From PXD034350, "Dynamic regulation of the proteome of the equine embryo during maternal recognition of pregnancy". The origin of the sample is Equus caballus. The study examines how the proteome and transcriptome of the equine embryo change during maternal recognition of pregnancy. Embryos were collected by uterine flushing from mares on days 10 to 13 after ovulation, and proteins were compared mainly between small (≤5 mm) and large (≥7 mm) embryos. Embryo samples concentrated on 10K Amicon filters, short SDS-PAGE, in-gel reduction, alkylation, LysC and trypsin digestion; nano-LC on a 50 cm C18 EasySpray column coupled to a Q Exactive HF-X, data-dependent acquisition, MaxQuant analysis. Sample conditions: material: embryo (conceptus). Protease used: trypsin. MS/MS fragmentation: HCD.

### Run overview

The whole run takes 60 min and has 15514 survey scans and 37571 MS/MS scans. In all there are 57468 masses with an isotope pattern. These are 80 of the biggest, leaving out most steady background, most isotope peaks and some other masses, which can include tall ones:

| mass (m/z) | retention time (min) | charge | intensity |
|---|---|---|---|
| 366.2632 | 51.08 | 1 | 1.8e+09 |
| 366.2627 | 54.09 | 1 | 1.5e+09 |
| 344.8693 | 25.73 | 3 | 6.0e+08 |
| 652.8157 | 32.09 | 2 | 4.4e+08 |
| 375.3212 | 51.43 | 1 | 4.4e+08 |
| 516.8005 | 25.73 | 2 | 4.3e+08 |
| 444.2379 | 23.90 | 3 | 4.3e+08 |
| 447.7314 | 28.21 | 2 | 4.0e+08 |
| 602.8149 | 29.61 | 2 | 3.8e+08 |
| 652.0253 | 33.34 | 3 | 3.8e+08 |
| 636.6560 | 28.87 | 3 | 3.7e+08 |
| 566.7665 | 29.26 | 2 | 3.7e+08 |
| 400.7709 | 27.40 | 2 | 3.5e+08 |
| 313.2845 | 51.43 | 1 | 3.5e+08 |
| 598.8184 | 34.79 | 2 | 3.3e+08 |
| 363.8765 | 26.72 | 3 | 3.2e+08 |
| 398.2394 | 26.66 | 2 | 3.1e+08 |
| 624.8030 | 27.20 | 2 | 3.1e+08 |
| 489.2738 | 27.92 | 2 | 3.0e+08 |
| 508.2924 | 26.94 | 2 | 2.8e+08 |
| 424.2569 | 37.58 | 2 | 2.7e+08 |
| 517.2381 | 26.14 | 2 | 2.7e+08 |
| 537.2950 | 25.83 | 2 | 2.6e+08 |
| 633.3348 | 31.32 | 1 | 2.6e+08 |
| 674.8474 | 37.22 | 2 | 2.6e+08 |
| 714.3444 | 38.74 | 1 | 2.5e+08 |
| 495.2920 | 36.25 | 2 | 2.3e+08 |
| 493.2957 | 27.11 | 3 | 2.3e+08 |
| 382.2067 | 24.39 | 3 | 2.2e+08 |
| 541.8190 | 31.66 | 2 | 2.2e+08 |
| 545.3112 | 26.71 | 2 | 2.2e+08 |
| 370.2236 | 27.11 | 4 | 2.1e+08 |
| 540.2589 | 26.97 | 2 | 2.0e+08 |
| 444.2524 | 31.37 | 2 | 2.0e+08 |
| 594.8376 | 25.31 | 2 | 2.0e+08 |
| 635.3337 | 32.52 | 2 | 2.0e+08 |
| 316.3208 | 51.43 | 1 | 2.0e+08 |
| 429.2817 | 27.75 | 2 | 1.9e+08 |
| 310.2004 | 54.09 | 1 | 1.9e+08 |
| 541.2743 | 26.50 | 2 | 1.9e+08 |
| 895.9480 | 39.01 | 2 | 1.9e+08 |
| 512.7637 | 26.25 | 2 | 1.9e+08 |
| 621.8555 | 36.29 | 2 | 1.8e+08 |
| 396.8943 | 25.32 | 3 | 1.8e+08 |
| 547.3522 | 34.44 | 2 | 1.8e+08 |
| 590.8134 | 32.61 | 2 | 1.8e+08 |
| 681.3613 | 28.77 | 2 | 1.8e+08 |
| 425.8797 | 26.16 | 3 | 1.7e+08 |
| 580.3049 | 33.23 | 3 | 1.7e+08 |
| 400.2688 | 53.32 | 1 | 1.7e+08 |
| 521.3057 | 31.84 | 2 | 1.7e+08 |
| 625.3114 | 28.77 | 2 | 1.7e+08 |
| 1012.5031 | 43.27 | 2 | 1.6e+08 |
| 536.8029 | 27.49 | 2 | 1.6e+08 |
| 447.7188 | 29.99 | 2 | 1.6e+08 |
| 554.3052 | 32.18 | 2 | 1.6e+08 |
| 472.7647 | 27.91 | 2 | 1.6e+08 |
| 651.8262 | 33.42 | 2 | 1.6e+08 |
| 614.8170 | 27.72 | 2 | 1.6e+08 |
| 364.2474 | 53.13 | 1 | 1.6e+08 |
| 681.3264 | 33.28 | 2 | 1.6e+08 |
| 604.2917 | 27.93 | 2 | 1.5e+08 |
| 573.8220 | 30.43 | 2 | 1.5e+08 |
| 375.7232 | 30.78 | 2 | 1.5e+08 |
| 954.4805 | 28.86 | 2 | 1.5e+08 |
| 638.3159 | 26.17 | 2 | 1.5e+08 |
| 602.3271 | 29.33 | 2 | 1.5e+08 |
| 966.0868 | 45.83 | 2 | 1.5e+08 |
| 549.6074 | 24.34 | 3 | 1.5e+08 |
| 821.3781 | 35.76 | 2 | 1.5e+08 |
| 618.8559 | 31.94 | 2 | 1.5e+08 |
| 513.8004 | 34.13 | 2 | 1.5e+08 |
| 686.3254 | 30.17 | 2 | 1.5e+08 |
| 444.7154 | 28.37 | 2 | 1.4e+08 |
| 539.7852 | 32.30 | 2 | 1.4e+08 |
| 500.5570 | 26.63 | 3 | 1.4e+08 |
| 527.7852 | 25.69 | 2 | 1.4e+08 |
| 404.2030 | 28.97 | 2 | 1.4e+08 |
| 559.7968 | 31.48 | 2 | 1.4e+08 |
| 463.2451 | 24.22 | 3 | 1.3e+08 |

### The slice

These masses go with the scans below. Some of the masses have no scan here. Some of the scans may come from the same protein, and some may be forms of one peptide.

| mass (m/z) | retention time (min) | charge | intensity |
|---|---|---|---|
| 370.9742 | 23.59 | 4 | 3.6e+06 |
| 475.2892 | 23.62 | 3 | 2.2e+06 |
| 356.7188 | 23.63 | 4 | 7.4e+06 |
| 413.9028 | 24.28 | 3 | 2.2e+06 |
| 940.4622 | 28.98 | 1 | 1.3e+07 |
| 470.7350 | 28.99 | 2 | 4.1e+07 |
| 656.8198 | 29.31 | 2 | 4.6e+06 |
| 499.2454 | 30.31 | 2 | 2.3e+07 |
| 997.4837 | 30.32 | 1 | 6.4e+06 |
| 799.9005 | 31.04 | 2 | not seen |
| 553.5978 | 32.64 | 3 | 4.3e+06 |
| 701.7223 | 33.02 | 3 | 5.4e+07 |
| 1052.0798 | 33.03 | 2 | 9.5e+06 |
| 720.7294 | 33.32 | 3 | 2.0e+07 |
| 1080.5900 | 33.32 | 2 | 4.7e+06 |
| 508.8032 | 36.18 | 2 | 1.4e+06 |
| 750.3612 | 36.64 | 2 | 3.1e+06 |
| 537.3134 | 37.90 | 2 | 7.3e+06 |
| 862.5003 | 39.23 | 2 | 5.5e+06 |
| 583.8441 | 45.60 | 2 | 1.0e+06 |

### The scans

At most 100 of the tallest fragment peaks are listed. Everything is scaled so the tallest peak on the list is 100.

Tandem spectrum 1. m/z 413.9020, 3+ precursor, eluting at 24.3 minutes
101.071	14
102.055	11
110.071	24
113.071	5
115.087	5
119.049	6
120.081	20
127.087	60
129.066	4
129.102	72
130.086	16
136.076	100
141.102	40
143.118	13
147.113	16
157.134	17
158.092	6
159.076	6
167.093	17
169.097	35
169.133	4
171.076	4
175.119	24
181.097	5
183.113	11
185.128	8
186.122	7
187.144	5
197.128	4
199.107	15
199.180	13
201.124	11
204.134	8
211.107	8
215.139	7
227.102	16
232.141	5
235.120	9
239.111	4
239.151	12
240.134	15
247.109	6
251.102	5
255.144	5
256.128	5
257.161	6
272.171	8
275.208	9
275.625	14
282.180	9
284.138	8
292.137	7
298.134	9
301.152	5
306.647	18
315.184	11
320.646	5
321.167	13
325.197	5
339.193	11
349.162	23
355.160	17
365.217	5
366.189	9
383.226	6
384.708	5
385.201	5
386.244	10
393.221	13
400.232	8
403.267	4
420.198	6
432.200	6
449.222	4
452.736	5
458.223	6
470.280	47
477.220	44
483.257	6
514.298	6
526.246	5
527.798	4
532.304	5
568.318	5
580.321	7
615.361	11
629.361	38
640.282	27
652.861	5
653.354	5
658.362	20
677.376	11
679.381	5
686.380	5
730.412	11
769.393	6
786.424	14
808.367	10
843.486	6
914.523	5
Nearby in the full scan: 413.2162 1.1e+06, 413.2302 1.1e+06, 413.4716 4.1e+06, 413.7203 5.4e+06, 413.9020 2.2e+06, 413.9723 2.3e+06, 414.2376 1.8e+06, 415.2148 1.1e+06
Fragment assignments: y1+ +R 175.12; y2+ +P 272.17; y3++ +V 186.12; y5+ +PF 615.36; y8++ +PAR 470.28; y9++ +D 527.80; b2+ +K[+57.0215]D 301.15; b4++ +PA 235.12; y1-NH3+ 158.09; y2-NH3+ 255.14; imm(F) 120.08
Interpretation: K[+57.0215]DPARPFVPR - 0.15; or KD[+57.0215]PARPFVPR - 0.15; or [+57.0215]-KDPARPFVPR - 0.05
From: Alpha-1,4 glucan phosphorylase (PYGB, F6ZD04), if the peptide is right

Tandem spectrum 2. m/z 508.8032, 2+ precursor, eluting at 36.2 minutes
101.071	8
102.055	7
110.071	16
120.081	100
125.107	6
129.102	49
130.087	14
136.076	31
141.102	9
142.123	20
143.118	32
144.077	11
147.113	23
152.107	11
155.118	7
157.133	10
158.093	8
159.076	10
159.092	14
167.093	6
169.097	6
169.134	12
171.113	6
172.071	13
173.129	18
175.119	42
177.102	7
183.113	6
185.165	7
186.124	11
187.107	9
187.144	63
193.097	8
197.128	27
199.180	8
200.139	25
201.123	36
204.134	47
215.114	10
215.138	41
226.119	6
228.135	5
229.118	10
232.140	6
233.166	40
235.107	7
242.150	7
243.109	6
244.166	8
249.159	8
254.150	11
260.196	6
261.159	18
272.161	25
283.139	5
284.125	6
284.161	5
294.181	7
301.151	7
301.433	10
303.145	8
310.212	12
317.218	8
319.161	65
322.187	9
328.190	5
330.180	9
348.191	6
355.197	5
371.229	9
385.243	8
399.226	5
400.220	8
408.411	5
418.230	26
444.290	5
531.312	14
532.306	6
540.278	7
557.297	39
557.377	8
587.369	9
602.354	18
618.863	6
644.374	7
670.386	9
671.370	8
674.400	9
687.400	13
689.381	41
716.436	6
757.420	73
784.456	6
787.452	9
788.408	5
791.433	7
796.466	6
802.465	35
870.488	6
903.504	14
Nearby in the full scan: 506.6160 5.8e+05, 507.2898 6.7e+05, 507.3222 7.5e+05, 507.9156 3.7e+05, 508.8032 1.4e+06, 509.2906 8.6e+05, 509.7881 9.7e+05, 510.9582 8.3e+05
Fragment assignments: y1+ +K 147.11; y2+ +G 204.13; y3+ +D 319.16; y4+ +V 418.23; y5+ +L 531.31; y6+ +A 602.35; y7+ +S 689.38; y8+ +L 802.47; y9+ +T 903.50; b2+ +LT 215.14; b9+ 870.49; y1-H2O+ 129.10; y1-NH3+ 130.09; y2-H2O+ 186.12; y2-NH3+ 187.11; y3-H2O+ 301.15; y4-H2O+ 400.22; y7-H2O+ 671.37; y8-H2O+ 784.46; b2-H2O+ 197.13; b3-H2O+ 310.21; a2+ 187.14; int. LSA-H2O 254.15; int. LSA 272.16; int. SALV 371.23; int. LSAL 385.24
Interpretation: LTLSALVDGK - 0.99
From: Non-selective voltage-gated ion channel VDAC2 (VDAC2, A0A9L0STX8)

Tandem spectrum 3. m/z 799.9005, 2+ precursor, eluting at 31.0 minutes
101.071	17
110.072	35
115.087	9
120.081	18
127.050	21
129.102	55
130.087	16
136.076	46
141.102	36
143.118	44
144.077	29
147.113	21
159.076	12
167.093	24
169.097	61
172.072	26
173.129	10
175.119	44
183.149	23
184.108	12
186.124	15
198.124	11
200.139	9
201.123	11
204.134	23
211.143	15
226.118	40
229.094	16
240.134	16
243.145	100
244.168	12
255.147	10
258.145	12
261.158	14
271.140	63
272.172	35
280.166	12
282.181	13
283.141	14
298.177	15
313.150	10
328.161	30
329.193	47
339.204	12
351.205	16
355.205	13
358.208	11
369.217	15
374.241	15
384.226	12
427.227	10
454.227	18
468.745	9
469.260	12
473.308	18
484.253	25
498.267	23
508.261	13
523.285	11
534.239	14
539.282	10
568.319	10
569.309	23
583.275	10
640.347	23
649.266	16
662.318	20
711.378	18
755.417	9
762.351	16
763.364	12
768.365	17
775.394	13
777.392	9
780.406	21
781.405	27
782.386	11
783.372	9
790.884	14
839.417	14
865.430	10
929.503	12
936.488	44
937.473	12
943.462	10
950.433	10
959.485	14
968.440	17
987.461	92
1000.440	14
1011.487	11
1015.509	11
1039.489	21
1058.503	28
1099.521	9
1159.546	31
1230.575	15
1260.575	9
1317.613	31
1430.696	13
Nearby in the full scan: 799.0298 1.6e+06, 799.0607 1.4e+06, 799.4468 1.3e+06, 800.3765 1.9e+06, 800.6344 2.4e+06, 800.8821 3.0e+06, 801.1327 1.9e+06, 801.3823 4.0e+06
Fragment assignments: y1+ +K 147.11; y4+ +EEE 534.24; y5+ +D 649.27; y6+ +L 762.35; y8+ +PQ 987.46; y9+ +A 1058.50; y10+ +T 1159.55; y11+ +A 1230.58; y12+ +S 1317.61; y13+ +L 1430.70; b2+ +AP 169.10; b3+ +L 282.18; y1-H2O+ 129.10; y1-NH3+ 130.09; y2-H2O+ 258.15; b4-H2O+ 351.21; b6-H2O+ 523.29; a2+ 141.10; int. PLS-H2O 280.17; int. PLS 298.18; int. PQL 339.20; int. PQLD 454.23; int. PQLDE 583.28; imm(Q) 101.07
Interpretation: APLSATAPQLDEEEK - 0.99
From: Marginal zone B and B1 cell specific protein (MZB1, F7DZJ8)
Probable co-eluting peptide: AREEPGQAEAPAAAEALGAGGDNEPQAAAPEPR [z=4] - y1+ 175.12; y2+ 272.17; y4+ 498.27; y7+ 711.38; b7+ 768.37; y9+ 936.49; b9+ 968.44

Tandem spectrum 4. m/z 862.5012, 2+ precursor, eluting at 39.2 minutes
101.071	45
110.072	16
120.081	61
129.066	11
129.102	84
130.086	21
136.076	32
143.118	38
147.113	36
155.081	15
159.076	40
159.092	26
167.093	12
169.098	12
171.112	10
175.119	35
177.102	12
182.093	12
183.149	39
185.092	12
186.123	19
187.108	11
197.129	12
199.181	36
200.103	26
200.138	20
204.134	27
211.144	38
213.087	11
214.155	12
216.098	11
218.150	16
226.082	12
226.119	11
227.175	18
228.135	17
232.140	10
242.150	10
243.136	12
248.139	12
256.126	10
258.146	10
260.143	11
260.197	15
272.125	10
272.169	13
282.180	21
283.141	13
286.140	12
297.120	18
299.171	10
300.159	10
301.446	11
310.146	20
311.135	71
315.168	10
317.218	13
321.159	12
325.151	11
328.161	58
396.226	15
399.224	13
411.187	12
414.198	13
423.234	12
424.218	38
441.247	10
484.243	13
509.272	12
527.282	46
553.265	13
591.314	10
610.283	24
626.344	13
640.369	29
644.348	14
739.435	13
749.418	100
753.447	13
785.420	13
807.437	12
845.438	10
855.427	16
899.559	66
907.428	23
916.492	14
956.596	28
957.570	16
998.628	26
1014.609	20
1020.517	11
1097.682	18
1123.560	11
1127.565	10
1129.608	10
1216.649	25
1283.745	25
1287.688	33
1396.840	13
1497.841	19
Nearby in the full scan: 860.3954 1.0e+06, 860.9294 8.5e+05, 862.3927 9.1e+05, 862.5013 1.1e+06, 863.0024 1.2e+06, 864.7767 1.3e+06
Fragment assignments: y1+ +K 147.11; y2+ +A 218.15; y3+ +V 317.22; y10+ 1129.61; y11+ +S 1216.65; y12+ +A 1287.69; y12++ 644.35; y14+ +PL 1497.84; y14++ 749.42; b2+ +LL 227.18; y1-H2O+ 129.10; y1-NH3+ 130.09; y2-H2O+ 200.14; a2+ 199.18
Interpretation: LLPLASDEALIRDVAK - 0.99
From: Alpha-1,4 glucan phosphorylase (PYGB, F6ZD04)

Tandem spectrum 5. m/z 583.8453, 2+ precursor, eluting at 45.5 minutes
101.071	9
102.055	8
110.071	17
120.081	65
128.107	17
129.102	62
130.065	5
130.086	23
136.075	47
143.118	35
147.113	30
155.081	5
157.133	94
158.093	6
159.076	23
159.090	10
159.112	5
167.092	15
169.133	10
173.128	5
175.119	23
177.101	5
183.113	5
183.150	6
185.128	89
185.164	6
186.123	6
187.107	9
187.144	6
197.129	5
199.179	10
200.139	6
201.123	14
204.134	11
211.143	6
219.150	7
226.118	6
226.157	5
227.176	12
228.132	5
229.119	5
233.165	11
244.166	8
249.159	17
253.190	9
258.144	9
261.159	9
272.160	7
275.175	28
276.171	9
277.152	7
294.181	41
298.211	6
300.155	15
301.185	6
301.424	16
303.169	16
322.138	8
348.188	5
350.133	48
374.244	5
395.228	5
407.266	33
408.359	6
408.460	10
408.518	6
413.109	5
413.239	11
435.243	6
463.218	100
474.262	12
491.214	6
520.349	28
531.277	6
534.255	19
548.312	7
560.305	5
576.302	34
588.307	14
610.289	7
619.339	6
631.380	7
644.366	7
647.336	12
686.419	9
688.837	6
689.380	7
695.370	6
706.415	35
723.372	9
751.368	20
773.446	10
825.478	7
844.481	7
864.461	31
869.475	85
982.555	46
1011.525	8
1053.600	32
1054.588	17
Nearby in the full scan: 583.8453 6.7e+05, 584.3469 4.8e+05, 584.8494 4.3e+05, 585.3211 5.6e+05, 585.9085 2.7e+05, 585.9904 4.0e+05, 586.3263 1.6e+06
Fragment assignments: y1+ +K 147.11; y2+ +F 294.18; y3+ +L 407.27; y4+ +L 520.35; y5+ +E[+57.0215] 706.42; y6+ +Y 869.48; y6++ 435.24; y7+ +I 982.56; y8+ +A 1053.60; b2+ +IA 185.13; b3+ +I 298.21; b5+ +YE[+57.0215] 647.34; y1-H2O+ 129.10; y1-NH3+ 130.09; y2-H2O+ 276.17; y2-NH3+ 277.15; y5-NH3+ 689.38; a2+ 157.13; int. LL-CO 199.18; int. LL 227.18; int. LF-CO 233.17; int. LF 261.16; int. E[+57.0215]L-CO 272.16; int. E[+57.0215]L 300.16; int. YE[+57.0215]-CO 322.14; int. YE[+57.0215] 350.13; int. LLF 374.24; int. E[+57.0215]LL-H2O 395.23; int. E[+57.0215]LL 413.24; int. IYE[+57.0215] 463.22; int. AIYE[+57.0215] 534.26; int. E[+57.0215]LLF 560.31; int. IYE[+57.0215]L 576.30; imm(F) 120.08; imm(Y) 136.08
Interpretation: IAIYE[+57.0215]LLFK - 0.90
From: Small ribosomal subunit protein eS10 (RPS10, A0A9L0SJ19)

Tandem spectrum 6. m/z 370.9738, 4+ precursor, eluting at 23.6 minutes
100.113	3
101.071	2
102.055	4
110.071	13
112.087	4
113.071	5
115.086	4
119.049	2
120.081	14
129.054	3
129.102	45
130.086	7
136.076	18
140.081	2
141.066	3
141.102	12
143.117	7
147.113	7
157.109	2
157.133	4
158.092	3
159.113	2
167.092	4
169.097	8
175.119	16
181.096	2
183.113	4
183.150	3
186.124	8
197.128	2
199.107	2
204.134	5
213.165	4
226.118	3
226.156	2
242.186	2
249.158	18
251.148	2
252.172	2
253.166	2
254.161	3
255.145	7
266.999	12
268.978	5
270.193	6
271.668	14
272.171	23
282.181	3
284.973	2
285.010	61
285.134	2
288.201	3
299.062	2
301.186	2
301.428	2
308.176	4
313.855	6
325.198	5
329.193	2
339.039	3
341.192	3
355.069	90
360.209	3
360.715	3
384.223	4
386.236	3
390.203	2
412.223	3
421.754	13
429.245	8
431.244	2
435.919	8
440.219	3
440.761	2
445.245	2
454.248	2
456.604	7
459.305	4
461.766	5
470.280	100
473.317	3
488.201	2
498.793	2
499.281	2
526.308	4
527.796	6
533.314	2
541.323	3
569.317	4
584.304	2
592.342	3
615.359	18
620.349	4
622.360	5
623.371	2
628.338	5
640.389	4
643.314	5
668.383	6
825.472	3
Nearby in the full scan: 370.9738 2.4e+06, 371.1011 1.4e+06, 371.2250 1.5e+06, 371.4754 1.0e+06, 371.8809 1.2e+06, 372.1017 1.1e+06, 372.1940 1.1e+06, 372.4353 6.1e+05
Fragment assignments: y1+ +R 175.12; y2+ +P 272.17; y3++ +V 186.12; y5+ +PF 615.36; y6++ +R 386.24; y7++ +A 421.75; y8++ +P 470.28; y8+++ 313.86; y9++ +D 527.80; y10++ +K[+57.0215] 620.35; y11+++ +K 456.60; b2+ +IK 242.19; b4++ +K[+57.0215]D 271.67; y1-H2O+ 157.11; y1-NH3+ 158.09; y2-H2O+ 254.16; y2-NH3+ 255.15; y4-NH3++ 251.15; y7-NH3+ 825.47; y8-NH3++ 461.77; b5-NH3+ 622.36; int. PAR 325.20; int. KK[+57.0215]D 429.25; int. PARPF 569.32; int. PARPFV 668.38; imm(R-NH3) 112.09; imm(F) 120.08
Interpretation: IKK[+57.0215]DPARPFVPR - 0.40; or [+57.0215]-IKKDPARPFVPR - 0.25; or IKKD[+57.0215]PARPFVPR - 0.10
From: Alpha-1,4 glucan phosphorylase (PYGB, F6ZD04), if the peptide is right

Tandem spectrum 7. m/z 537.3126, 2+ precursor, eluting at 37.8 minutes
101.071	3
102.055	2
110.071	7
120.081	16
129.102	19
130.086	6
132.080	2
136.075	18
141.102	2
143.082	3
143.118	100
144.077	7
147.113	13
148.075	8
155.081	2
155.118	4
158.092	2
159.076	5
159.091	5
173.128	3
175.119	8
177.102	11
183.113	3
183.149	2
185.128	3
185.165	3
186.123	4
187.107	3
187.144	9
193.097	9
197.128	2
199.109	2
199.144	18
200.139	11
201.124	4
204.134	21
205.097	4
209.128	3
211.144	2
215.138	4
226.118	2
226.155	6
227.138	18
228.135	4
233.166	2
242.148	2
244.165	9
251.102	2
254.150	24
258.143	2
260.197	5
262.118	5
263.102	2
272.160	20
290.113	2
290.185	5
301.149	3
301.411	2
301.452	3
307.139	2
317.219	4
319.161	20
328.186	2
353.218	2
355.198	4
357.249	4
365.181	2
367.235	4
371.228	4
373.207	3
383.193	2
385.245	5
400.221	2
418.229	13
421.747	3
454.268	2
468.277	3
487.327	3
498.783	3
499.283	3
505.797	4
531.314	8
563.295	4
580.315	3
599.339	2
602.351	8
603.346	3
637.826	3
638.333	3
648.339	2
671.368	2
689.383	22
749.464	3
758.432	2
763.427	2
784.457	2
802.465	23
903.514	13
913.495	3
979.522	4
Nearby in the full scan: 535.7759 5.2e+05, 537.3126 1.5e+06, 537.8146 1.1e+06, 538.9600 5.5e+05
Relative to scan 2, this peptide measures about 57.02 Da heavier. Recurring here: that scan's y2+, y3+, y4+, y5+, y6+, y7+, y8+ and y9+. Shifted by that mass: that scan's b2+ to 272.16.
Fragment assignments: y1+ +K 147.11; y2+ +G 204.13; y3+ +D 319.16; y4+ +V 418.23; y5+ +L 531.31; y6+ +A 602.35; y7+ +S 689.38; y8+ +L 802.47; y9+ +T 903.51; b2+ +[+57.0215]-LT 272.16; b3+ +L 385.25; y1-H2O+ 129.10; y1-NH3+ 130.09; y2-H2O+ 186.12; y2-NH3+ 187.11; y3-H2O+ 301.15; y4-H2O+ 400.22; y7-H2O+ 671.37; y8-H2O+ 784.46; b2-H2O+ 254.15; b3-H2O+ 367.24; b4-H2O+ 454.27; a1+ 143.12; a2+ 244.17; a3+ 357.25; int. SA 159.08; int. LS-CO 173.13; int. LS-H2O 183.11; int. AL 185.13; int. TL-CO 187.14; int. TL-H2O 197.13; int. LS 201.12; int. TL 215.14; int. LVD 328.19; int. SALV 371.23; int. TLSA 373.21
Interpretation: [+57.0215]-LTLSALVDGK - 0.85
From: Non-selective voltage-gated ion channel VDAC2 (VDAC2, A0A9L0STX8)

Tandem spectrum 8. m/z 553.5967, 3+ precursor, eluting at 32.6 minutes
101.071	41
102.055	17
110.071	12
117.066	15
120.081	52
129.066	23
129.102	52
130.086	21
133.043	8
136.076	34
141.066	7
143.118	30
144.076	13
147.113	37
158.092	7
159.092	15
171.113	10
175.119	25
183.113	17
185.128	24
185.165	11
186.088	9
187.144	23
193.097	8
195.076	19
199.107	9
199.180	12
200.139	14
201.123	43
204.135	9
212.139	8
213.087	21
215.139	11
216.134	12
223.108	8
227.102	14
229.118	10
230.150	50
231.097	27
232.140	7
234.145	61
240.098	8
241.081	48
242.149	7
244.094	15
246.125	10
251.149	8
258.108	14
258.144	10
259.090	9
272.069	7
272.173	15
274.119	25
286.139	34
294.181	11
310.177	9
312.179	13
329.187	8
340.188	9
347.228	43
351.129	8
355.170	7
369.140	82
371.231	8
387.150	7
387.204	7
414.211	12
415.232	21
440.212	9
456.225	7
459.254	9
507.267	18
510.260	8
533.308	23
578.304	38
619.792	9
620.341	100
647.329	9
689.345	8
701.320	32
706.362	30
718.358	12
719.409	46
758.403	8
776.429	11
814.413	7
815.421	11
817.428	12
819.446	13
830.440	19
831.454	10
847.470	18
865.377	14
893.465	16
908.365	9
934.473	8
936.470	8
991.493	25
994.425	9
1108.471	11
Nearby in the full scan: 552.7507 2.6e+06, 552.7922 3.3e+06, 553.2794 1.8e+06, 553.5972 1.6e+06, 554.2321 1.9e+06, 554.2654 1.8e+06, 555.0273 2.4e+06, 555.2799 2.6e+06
Fragment assignments: nothing assigned
Interpretation: no confident match

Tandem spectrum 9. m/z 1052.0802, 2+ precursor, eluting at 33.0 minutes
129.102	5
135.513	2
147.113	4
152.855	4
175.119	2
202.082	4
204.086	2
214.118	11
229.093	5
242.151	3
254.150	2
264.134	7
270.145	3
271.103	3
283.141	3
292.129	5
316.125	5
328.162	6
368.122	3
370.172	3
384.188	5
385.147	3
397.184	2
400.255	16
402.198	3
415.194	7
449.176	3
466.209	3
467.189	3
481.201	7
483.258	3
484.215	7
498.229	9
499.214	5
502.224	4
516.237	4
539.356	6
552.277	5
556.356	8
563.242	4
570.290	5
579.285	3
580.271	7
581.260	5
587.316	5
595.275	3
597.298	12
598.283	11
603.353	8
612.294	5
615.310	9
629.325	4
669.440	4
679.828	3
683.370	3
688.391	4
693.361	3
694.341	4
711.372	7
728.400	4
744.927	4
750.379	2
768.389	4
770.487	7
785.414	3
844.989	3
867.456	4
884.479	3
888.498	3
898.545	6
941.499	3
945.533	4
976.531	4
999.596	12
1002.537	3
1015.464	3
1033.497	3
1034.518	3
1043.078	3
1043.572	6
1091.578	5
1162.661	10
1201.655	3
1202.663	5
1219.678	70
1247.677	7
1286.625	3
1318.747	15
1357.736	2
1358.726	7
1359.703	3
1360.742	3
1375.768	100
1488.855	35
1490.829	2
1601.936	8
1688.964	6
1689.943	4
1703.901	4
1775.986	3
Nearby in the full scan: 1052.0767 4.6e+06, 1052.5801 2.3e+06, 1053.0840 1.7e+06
Fragment assignments: y1+ +K 147.11; y4+ +PGV 400.26; y5+ +R 556.36; y6+ +L 669.44; y7+ +T 770.49; y8+ +Q 898.55; y9+ +T 999.60; y10+ +Y 1162.66; y11+ +G 1219.68; y12+ +V 1318.75; y13+ +G 1375.77; y13++ 688.39; y14+ +I 1488.86; y14++ 744.93; y15+ +L 1601.94; y16+ +S 1688.96; y16++ 844.99; y17+ +S 1775.99; y17++ 888.50; y18++ +N 945.53; y19++ +N 1002.54; b2+ +VN 214.12; b3+ +N 328.16; b4+ +S 415.19; b5+ +S 502.22; b6+ +L 615.31; b7+ +I 728.40; b8+ +G 785.41; b9+ +V 884.48; b10+ +G 941.50; b16+ 1703.90; y1-H2O+ 129.10; y11-H2O+ 1201.66; y11-NH3+ 1202.66; y13-NH3+ 1358.73; b4-H2O+ 397.18; b5-H2O+ 484.22; b6-H2O+ 597.30; b6-NH3+ 598.28; b7-NH3+ 711.37; b8-NH3+ 768.39; b9-NH3+ 867.46; a6+ 587.32; parent-H2O++ 1043.08; parent-NH3++ 1043.57; int. NS 202.08; int. NN 229.09; int. PGV 254.15; int. NNS 316.13; int. NSSL 402.20
Interpretation: VNNSSLIGVGYTQTLRPGVK - 0.99
From: Non-selective voltage-gated ion channel VDAC2 (VDAC2, A0A9L0STX8)

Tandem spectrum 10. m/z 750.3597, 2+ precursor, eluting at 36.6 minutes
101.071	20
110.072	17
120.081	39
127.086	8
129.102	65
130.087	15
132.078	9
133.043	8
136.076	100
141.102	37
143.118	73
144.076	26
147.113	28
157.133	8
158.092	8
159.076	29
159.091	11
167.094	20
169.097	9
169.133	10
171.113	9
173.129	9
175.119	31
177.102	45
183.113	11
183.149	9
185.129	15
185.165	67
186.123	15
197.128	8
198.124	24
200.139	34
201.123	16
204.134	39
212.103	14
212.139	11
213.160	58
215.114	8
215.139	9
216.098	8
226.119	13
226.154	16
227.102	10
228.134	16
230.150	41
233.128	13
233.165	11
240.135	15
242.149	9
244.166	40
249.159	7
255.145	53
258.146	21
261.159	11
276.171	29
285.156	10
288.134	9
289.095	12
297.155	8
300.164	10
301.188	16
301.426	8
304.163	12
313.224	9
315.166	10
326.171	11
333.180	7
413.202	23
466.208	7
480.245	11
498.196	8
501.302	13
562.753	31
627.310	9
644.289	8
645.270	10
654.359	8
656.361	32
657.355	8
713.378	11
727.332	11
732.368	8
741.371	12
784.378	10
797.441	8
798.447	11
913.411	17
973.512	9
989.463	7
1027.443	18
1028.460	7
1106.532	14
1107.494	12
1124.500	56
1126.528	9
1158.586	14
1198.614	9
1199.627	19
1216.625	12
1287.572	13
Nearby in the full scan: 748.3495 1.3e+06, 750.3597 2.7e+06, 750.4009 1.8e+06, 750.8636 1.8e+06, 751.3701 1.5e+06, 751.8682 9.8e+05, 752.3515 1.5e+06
Fragment assignments: y1+ +K 147.11; y2+ +G 204.13; y3+ +E 333.18; y4+ +F 480.25; y5+ +F 627.31; y6+ +N 741.37; y7+ +D[+57.0215] 913.41; y8+ +N 1027.44; y9+ +P 1124.50; y9++ 562.75; y10+ +Y 1287.57; y10++ 644.29; b2+ +VL 213.16; y1-H2O+ 129.10; y1-NH3+ 130.09; y2-H2O+ 186.12; y3-H2O+ 315.17; y9-NH3+ 1107.49; a2+ 185.17; int. PND[+57.0215]N 498.20; imm(F) 120.08; imm(Y) 136.08
Interpretation: VLYPND[+57.0215]NFFEGK - 0.75
From: Alpha-1,4 glucan phosphorylase (PYGB, F6ZD04), if the peptide is right

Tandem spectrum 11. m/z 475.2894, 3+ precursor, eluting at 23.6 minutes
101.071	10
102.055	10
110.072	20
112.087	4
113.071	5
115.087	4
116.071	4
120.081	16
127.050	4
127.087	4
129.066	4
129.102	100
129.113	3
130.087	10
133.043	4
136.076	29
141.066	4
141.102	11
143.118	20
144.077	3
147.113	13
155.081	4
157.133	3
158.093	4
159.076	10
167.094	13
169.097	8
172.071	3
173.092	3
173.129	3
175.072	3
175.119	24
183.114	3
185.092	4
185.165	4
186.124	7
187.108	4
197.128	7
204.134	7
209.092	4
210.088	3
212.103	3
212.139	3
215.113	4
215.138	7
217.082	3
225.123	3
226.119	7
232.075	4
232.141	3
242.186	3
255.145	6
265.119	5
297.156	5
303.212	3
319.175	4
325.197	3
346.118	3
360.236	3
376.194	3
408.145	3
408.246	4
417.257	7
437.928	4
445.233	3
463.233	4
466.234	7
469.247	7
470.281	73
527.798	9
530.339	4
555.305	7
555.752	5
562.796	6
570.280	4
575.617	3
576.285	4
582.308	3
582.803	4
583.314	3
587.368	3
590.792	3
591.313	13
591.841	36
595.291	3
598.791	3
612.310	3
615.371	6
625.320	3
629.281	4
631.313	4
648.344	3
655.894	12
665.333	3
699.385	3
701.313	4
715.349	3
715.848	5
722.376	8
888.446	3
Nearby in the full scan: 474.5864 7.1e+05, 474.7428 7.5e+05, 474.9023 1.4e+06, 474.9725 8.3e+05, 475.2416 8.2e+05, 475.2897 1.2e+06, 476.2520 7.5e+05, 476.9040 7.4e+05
Fragment assignments: y1+ +R 175.12; y3++ +VP 186.12; y5+ +PF 615.37; y8++ +PAR 470.28; y9++ +D 527.80; y10++ +K 591.84; y11++ +K 655.89; b2+ +IK 242.19; y1-NH3+ 158.09; y2-NH3+ 255.15; int. PAR 325.20; imm(R-NH3) 112.09; imm(F) 120.08; imm(R) 129.11
Interpretation: IKKDPARPFVPR - 0.99
From: Alpha-1,4 glucan phosphorylase (PYGB, F6ZD04)

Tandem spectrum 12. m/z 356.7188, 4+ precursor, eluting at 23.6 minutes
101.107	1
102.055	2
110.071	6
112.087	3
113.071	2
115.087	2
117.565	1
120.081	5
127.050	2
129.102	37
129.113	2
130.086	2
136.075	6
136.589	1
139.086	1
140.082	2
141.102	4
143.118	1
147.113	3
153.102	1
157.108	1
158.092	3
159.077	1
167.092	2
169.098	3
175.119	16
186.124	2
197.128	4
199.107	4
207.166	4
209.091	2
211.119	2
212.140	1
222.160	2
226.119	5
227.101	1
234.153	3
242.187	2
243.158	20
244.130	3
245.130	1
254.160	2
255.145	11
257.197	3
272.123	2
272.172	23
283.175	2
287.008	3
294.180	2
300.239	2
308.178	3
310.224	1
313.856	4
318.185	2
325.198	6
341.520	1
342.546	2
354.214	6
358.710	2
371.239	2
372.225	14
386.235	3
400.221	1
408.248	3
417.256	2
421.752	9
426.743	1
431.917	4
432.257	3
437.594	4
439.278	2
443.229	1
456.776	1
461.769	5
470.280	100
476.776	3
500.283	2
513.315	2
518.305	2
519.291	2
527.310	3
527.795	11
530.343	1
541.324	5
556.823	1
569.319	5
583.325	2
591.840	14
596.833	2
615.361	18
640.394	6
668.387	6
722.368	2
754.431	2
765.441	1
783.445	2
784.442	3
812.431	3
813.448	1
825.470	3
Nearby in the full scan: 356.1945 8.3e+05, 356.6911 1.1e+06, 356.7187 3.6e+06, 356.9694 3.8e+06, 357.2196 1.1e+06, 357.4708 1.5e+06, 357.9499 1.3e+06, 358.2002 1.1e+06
Same neutral mass as scan 11, at another charge and at about the same time. Shared peaks include that scan's b2+, y1+, y3++, y5+, y8++, y9++ and y10++.
Fragment assignments: y1+ +R 175.12; y2+ +P 272.17; y2++ 136.59; y3+ +V 371.24; y3++ 186.12; y4+ +F 518.31; y5+ +P 615.36; y6++ +R 386.24; y7++ +A 421.75; y8++ +P 470.28; y8+++ 313.86; y9++ +D 527.80; y10++ +K 591.84; y11+++ +K 437.59; b2+ +IK 242.19; b4++ +KD 243.16; b9++ 527.31; b11+++ +VP 417.26; y1-H2O+ 157.11; y1-NH3+ 158.09; y2-H2O+ 254.16; y2-NH3+ 255.15; y3-NH3+ 354.21; y6-NH3+ 754.43; y7-NH3+ 825.47; y8-NH3++ 461.77; y10-NH3++ 583.33; b4-H2O++ 234.15; int. PA-CO 141.10; int. PA 169.10; int. VP 197.13; int. KD 244.13; int. PF 245.13; int. KK 257.20; int. PAR 325.20; int. KKD 372.23; int. PARPF 569.32; int. PARPFV 668.39; imm(K) 101.11; imm(R-NH3) 112.09; imm(F) 120.08; imm(R) 129.11
Interpretation: IKKDPARPFVPR - 0.99
From: Alpha-1,4 glucan phosphorylase (PYGB, F6ZD04)

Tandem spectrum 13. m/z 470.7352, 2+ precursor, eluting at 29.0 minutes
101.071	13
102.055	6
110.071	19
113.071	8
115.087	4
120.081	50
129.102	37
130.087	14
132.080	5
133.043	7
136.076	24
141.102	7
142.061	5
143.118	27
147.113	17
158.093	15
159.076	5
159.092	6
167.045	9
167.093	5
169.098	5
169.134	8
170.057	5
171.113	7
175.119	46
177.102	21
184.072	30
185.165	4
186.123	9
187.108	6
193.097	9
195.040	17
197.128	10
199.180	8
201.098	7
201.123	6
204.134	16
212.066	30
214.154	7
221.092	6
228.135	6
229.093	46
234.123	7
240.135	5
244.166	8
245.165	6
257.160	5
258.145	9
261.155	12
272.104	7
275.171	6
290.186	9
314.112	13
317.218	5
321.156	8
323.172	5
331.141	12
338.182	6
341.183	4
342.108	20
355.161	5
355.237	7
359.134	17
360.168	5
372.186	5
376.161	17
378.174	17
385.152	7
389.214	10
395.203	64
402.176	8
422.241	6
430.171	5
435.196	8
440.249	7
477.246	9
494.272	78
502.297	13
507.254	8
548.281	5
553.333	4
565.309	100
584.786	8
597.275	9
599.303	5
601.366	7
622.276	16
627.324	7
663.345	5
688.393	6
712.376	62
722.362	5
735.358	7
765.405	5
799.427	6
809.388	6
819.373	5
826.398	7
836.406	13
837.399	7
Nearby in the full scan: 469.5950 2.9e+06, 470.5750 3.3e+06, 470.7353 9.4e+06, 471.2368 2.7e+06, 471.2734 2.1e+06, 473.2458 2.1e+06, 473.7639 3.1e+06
Fragment assignments: y1+ +R 175.12; y2+ +Y 338.18; y3+ +G 395.20; y4+ +V 494.27; y5+ +A 565.31; y6+ +F 712.38; b2+ +NN 229.09; b3+ +F 376.16; y1-NH3+ 158.09; y2-NH3+ 321.16; y3-NH3+ 378.17; y4-NH3+ 477.25; y5-NH3+ 548.28; y7-NH3+ 809.39; b2-NH3+ 212.07; b3-NH3+ 359.13; b4-NH3+ 430.17; a2+ 201.10; int. AV-CO 143.12; int. AV 171.11; int. GY-CO 193.10; int. GY 221.09; int. AVG 228.14; imm(F) 120.08; imm(Y) 136.08
Interpretation: NNFAVGYR - 0.99
From: Non-selective voltage-gated ion channel VDAC2 (VDAC2, A0A9L0STX8)

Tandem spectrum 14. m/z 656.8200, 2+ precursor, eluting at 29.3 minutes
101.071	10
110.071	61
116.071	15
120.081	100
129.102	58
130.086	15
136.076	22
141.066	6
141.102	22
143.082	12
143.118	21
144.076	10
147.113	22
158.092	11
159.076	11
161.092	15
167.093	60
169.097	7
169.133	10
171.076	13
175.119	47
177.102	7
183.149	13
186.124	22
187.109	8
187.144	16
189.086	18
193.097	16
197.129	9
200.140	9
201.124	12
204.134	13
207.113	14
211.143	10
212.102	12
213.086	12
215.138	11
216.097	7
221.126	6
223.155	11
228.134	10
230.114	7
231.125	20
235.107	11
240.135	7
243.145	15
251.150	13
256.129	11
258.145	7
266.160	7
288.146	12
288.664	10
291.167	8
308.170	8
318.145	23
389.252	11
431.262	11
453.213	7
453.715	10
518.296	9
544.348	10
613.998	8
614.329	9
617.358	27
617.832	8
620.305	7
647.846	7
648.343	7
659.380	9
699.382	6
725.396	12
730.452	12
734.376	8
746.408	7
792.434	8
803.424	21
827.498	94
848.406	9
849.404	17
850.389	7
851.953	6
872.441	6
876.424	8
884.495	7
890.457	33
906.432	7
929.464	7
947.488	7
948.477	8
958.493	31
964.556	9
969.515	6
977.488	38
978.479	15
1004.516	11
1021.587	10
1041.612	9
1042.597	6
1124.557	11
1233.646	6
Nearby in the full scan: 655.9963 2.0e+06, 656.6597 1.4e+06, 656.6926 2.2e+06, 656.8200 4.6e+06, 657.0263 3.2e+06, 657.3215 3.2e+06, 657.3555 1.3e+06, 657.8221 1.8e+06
Fragment assignments: y1+ +K 147.11; y4+ +NAV 431.26; y5+ +L 544.35; y6+ +D 659.38; y7+ +S 746.41; y8+ +G 803.42; y9+ +S 890.46; y10+ +S 977.49; y11+ +F 1124.56; b2+ +ST 189.09; y1-H2O+ 129.10; y1-NH3+ 130.09; y9-H2O+ 872.44; b2-H2O+ 171.08; b3-H2O+ 318.15; a2+ 161.09; imm(F) 120.08
Interpretation: STFSSGSDLNAVK - 0.99
From: Ethylmalonyl-CoA decarboxylase (ECHDC1, A0A3Q2ICQ1)

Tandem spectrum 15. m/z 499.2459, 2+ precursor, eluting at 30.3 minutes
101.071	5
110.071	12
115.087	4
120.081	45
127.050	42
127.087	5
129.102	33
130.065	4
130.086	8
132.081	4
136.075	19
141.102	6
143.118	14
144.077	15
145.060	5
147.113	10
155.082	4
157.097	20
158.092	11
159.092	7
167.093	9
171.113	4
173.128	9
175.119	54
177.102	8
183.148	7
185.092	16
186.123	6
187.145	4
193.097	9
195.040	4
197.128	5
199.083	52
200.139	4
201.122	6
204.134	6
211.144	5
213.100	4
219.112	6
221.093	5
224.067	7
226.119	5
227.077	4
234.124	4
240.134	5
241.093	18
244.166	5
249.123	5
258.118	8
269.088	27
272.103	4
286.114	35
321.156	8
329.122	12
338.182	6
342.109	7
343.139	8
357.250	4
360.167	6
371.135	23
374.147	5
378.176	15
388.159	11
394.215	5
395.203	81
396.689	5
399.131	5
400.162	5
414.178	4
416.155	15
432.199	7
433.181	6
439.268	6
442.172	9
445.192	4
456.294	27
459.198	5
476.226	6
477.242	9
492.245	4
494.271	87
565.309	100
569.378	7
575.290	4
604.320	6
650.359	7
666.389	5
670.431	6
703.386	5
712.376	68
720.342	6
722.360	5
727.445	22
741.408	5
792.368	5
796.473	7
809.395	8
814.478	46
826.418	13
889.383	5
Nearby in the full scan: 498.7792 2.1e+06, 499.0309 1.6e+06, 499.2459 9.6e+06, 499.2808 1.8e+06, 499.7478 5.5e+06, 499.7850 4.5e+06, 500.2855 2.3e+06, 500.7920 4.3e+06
Against scan 13, the neutral mass is about 57.02 Da heavier. Recurring here: that scan's y1+, y2+, y3+, y4+, y5+ and y6+. Moved by the same mass: that scan's b2+ to 286.11, b3+ to 433.18.
Fragment assignments: y1+ +R 175.12; y2+ +Y 338.18; y3+ +G 395.20; y4+ +V 494.27; y5+ +A 565.31; y6+ +F 712.38; y7+ +N 826.42; b2+ +[+57.0215]-NN 286.11; b3+ +F 433.18; y1-NH3+ 158.09; y2-NH3+ 321.16; y3-NH3+ 378.18; y4-NH3+ 477.24; y7-NH3+ 809.40; b2-NH3+ 269.09; b3-NH3+ 416.16; a1+ 144.08; a2+ 258.12; int. VG-CO 129.10; int. AV-CO 143.12; int. VG 157.10; int. AV 171.11; int. GY-CO 193.10; int. FA 219.11; int. GY 221.09; imm(F) 120.08; imm(Y) 136.08
Interpretation: [+57.0215]-NNFAVGYR - 0.85
From: Non-selective voltage-gated ion channel VDAC2 (VDAC2, A0A9L0STX8)

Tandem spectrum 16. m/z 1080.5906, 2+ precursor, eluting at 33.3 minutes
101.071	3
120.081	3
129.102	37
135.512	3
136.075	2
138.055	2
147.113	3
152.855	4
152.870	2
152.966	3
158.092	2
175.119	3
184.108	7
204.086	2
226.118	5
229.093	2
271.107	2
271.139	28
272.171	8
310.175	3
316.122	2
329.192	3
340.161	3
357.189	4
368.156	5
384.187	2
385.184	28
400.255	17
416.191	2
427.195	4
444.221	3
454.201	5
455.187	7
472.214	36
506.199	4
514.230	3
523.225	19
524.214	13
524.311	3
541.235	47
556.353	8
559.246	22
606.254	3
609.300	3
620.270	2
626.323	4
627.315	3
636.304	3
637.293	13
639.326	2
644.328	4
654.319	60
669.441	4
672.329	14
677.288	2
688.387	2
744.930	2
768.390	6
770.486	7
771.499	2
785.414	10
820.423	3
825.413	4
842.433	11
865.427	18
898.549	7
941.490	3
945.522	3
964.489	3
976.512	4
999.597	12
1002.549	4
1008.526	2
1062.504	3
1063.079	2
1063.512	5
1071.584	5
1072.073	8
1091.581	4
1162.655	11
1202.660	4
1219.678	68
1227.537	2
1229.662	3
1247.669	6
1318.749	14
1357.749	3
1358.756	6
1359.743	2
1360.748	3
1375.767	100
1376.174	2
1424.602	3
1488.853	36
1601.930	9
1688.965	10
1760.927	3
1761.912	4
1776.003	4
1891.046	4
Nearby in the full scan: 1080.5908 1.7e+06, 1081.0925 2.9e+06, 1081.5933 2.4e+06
Compared with scan 9, the neutral mass is about 57.02 Da heavier. Shared peaks include scan 9's y13++, y14+, y14++, y15+, y16+, y17+, y18++ and y19++. Shifted by that mass: scan 9's b2+ to 271.14, b3+ to 385.18, b4+ to 472.21, b5+ to 559.25, b6+ to 672.33.
Fragment assignments: y1+ +K 147.11; y4+ +PGV 400.26; y5+ +R 556.35; y6+ +L 669.44; y7+ +T 770.49; y8+ +Q 898.55; y9+ +T 999.60; y10+ +Y 1162.66; y11+ +G 1219.68; y12+ +V 1318.75; y13+ +G 1375.77; y13++ 688.39; y14+ +I 1488.85; y14++ 744.93; y15+ +L 1601.93; y16+ +S 1688.97; y17+ +S 1776.00; y18++ +N 945.52; y19++ +N 1002.55; b2+ +[+57.0215]-VN 271.14; b3+ +N 385.18; b4+ +S 472.21; b5+ +S 559.25; b6+ +L 672.33; b7+ +I 785.41; b8+ +G 842.43; b16+ 1760.93; y11-NH3+ 1202.66; y13-H2O+ 1357.75; b3-NH3+ 368.16; b4-H2O+ 454.20; b4-NH3+ 455.19; b5-H2O+ 541.24; b6-H2O+ 654.32; b7-NH3+ 768.39; b8-NH3+ 825.41; a1+ 129.10; a3+ 357.19; a4+ 444.22; parent-H2O++ 1071.58; parent-NH3++ 1072.07; int. NN 229.09; int. NNS 316.12; imm(Q) 101.07; imm(Y) 136.08
Interpretation: [+57.0215]-VNNSSLIGVGYTQTLRPGVK - 0.90
From: Non-selective voltage-gated ion channel VDAC2 (VDAC2, A0A9L0STX8)

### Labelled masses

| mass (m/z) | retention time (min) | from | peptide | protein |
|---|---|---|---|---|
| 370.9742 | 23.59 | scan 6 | IKK[+57.0215]DPARPFVPR (only a guess) | PYGB, if the peptide is right |
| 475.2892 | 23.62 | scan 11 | IKKDPARPFVPR | PYGB |
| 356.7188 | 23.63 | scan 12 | IKKDPARPFVPR | PYGB |
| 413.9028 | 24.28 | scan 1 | K[+57.0215]DPARPFVPR (only a guess) | PYGB, if the peptide is right |
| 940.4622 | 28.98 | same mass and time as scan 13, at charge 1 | NNFAVGYR | VDAC2 |
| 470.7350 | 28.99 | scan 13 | NNFAVGYR | VDAC2 |
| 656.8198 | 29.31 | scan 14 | STFSSGSDLNAVK | ECHDC1 |
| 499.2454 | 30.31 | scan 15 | [+57.0215]-NNFAVGYR | VDAC2 |
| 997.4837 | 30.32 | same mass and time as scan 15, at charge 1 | [+57.0215]-NNFAVGYR | VDAC2 |
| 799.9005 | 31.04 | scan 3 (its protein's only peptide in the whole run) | APLSATAPQLDEEEK | MZB1 (rests on one peptide) |
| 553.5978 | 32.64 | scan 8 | unknown | - |
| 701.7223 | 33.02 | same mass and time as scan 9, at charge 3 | VNNSSLIGVGYTQTLRPGVK | VDAC2 |
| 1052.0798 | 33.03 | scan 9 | VNNSSLIGVGYTQTLRPGVK | VDAC2 |
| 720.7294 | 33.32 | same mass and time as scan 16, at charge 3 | [+57.0215]-VNNSSLIGVGYTQTLRPGVK | VDAC2 |
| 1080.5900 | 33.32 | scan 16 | [+57.0215]-VNNSSLIGVGYTQTLRPGVK | VDAC2 |
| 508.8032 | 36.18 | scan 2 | LTLSALVDGK | VDAC2 |
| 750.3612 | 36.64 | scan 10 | VLYPND[+57.0215]NFFEGK (uncertain) | PYGB, if the peptide is right |
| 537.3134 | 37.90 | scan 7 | [+57.0215]-LTLSALVDGK | VDAC2 |
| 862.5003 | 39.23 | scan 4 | LLPLASDEALIRDVAK | PYGB |
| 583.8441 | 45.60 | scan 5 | IAIYE[+57.0215]LLFK | RPS10 |

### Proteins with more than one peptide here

- Scans 2, 7, 9, 13, 15 and 16: 3 peptides of Non-selective voltage-gated ion channel VDAC2 (VDAC2, A0A9L0STX8). These scans cover residues 158-165 and 228-257 of its 274 residues.
- Scans 4, 11 and 12: 2 peptides of Alpha-1,4 glucan phosphorylase (PYGB, F6ZD04). These scans cover residues 522-537 and 591-602 of its 843 residues. Scans 1, 6 and 10 may belong here too.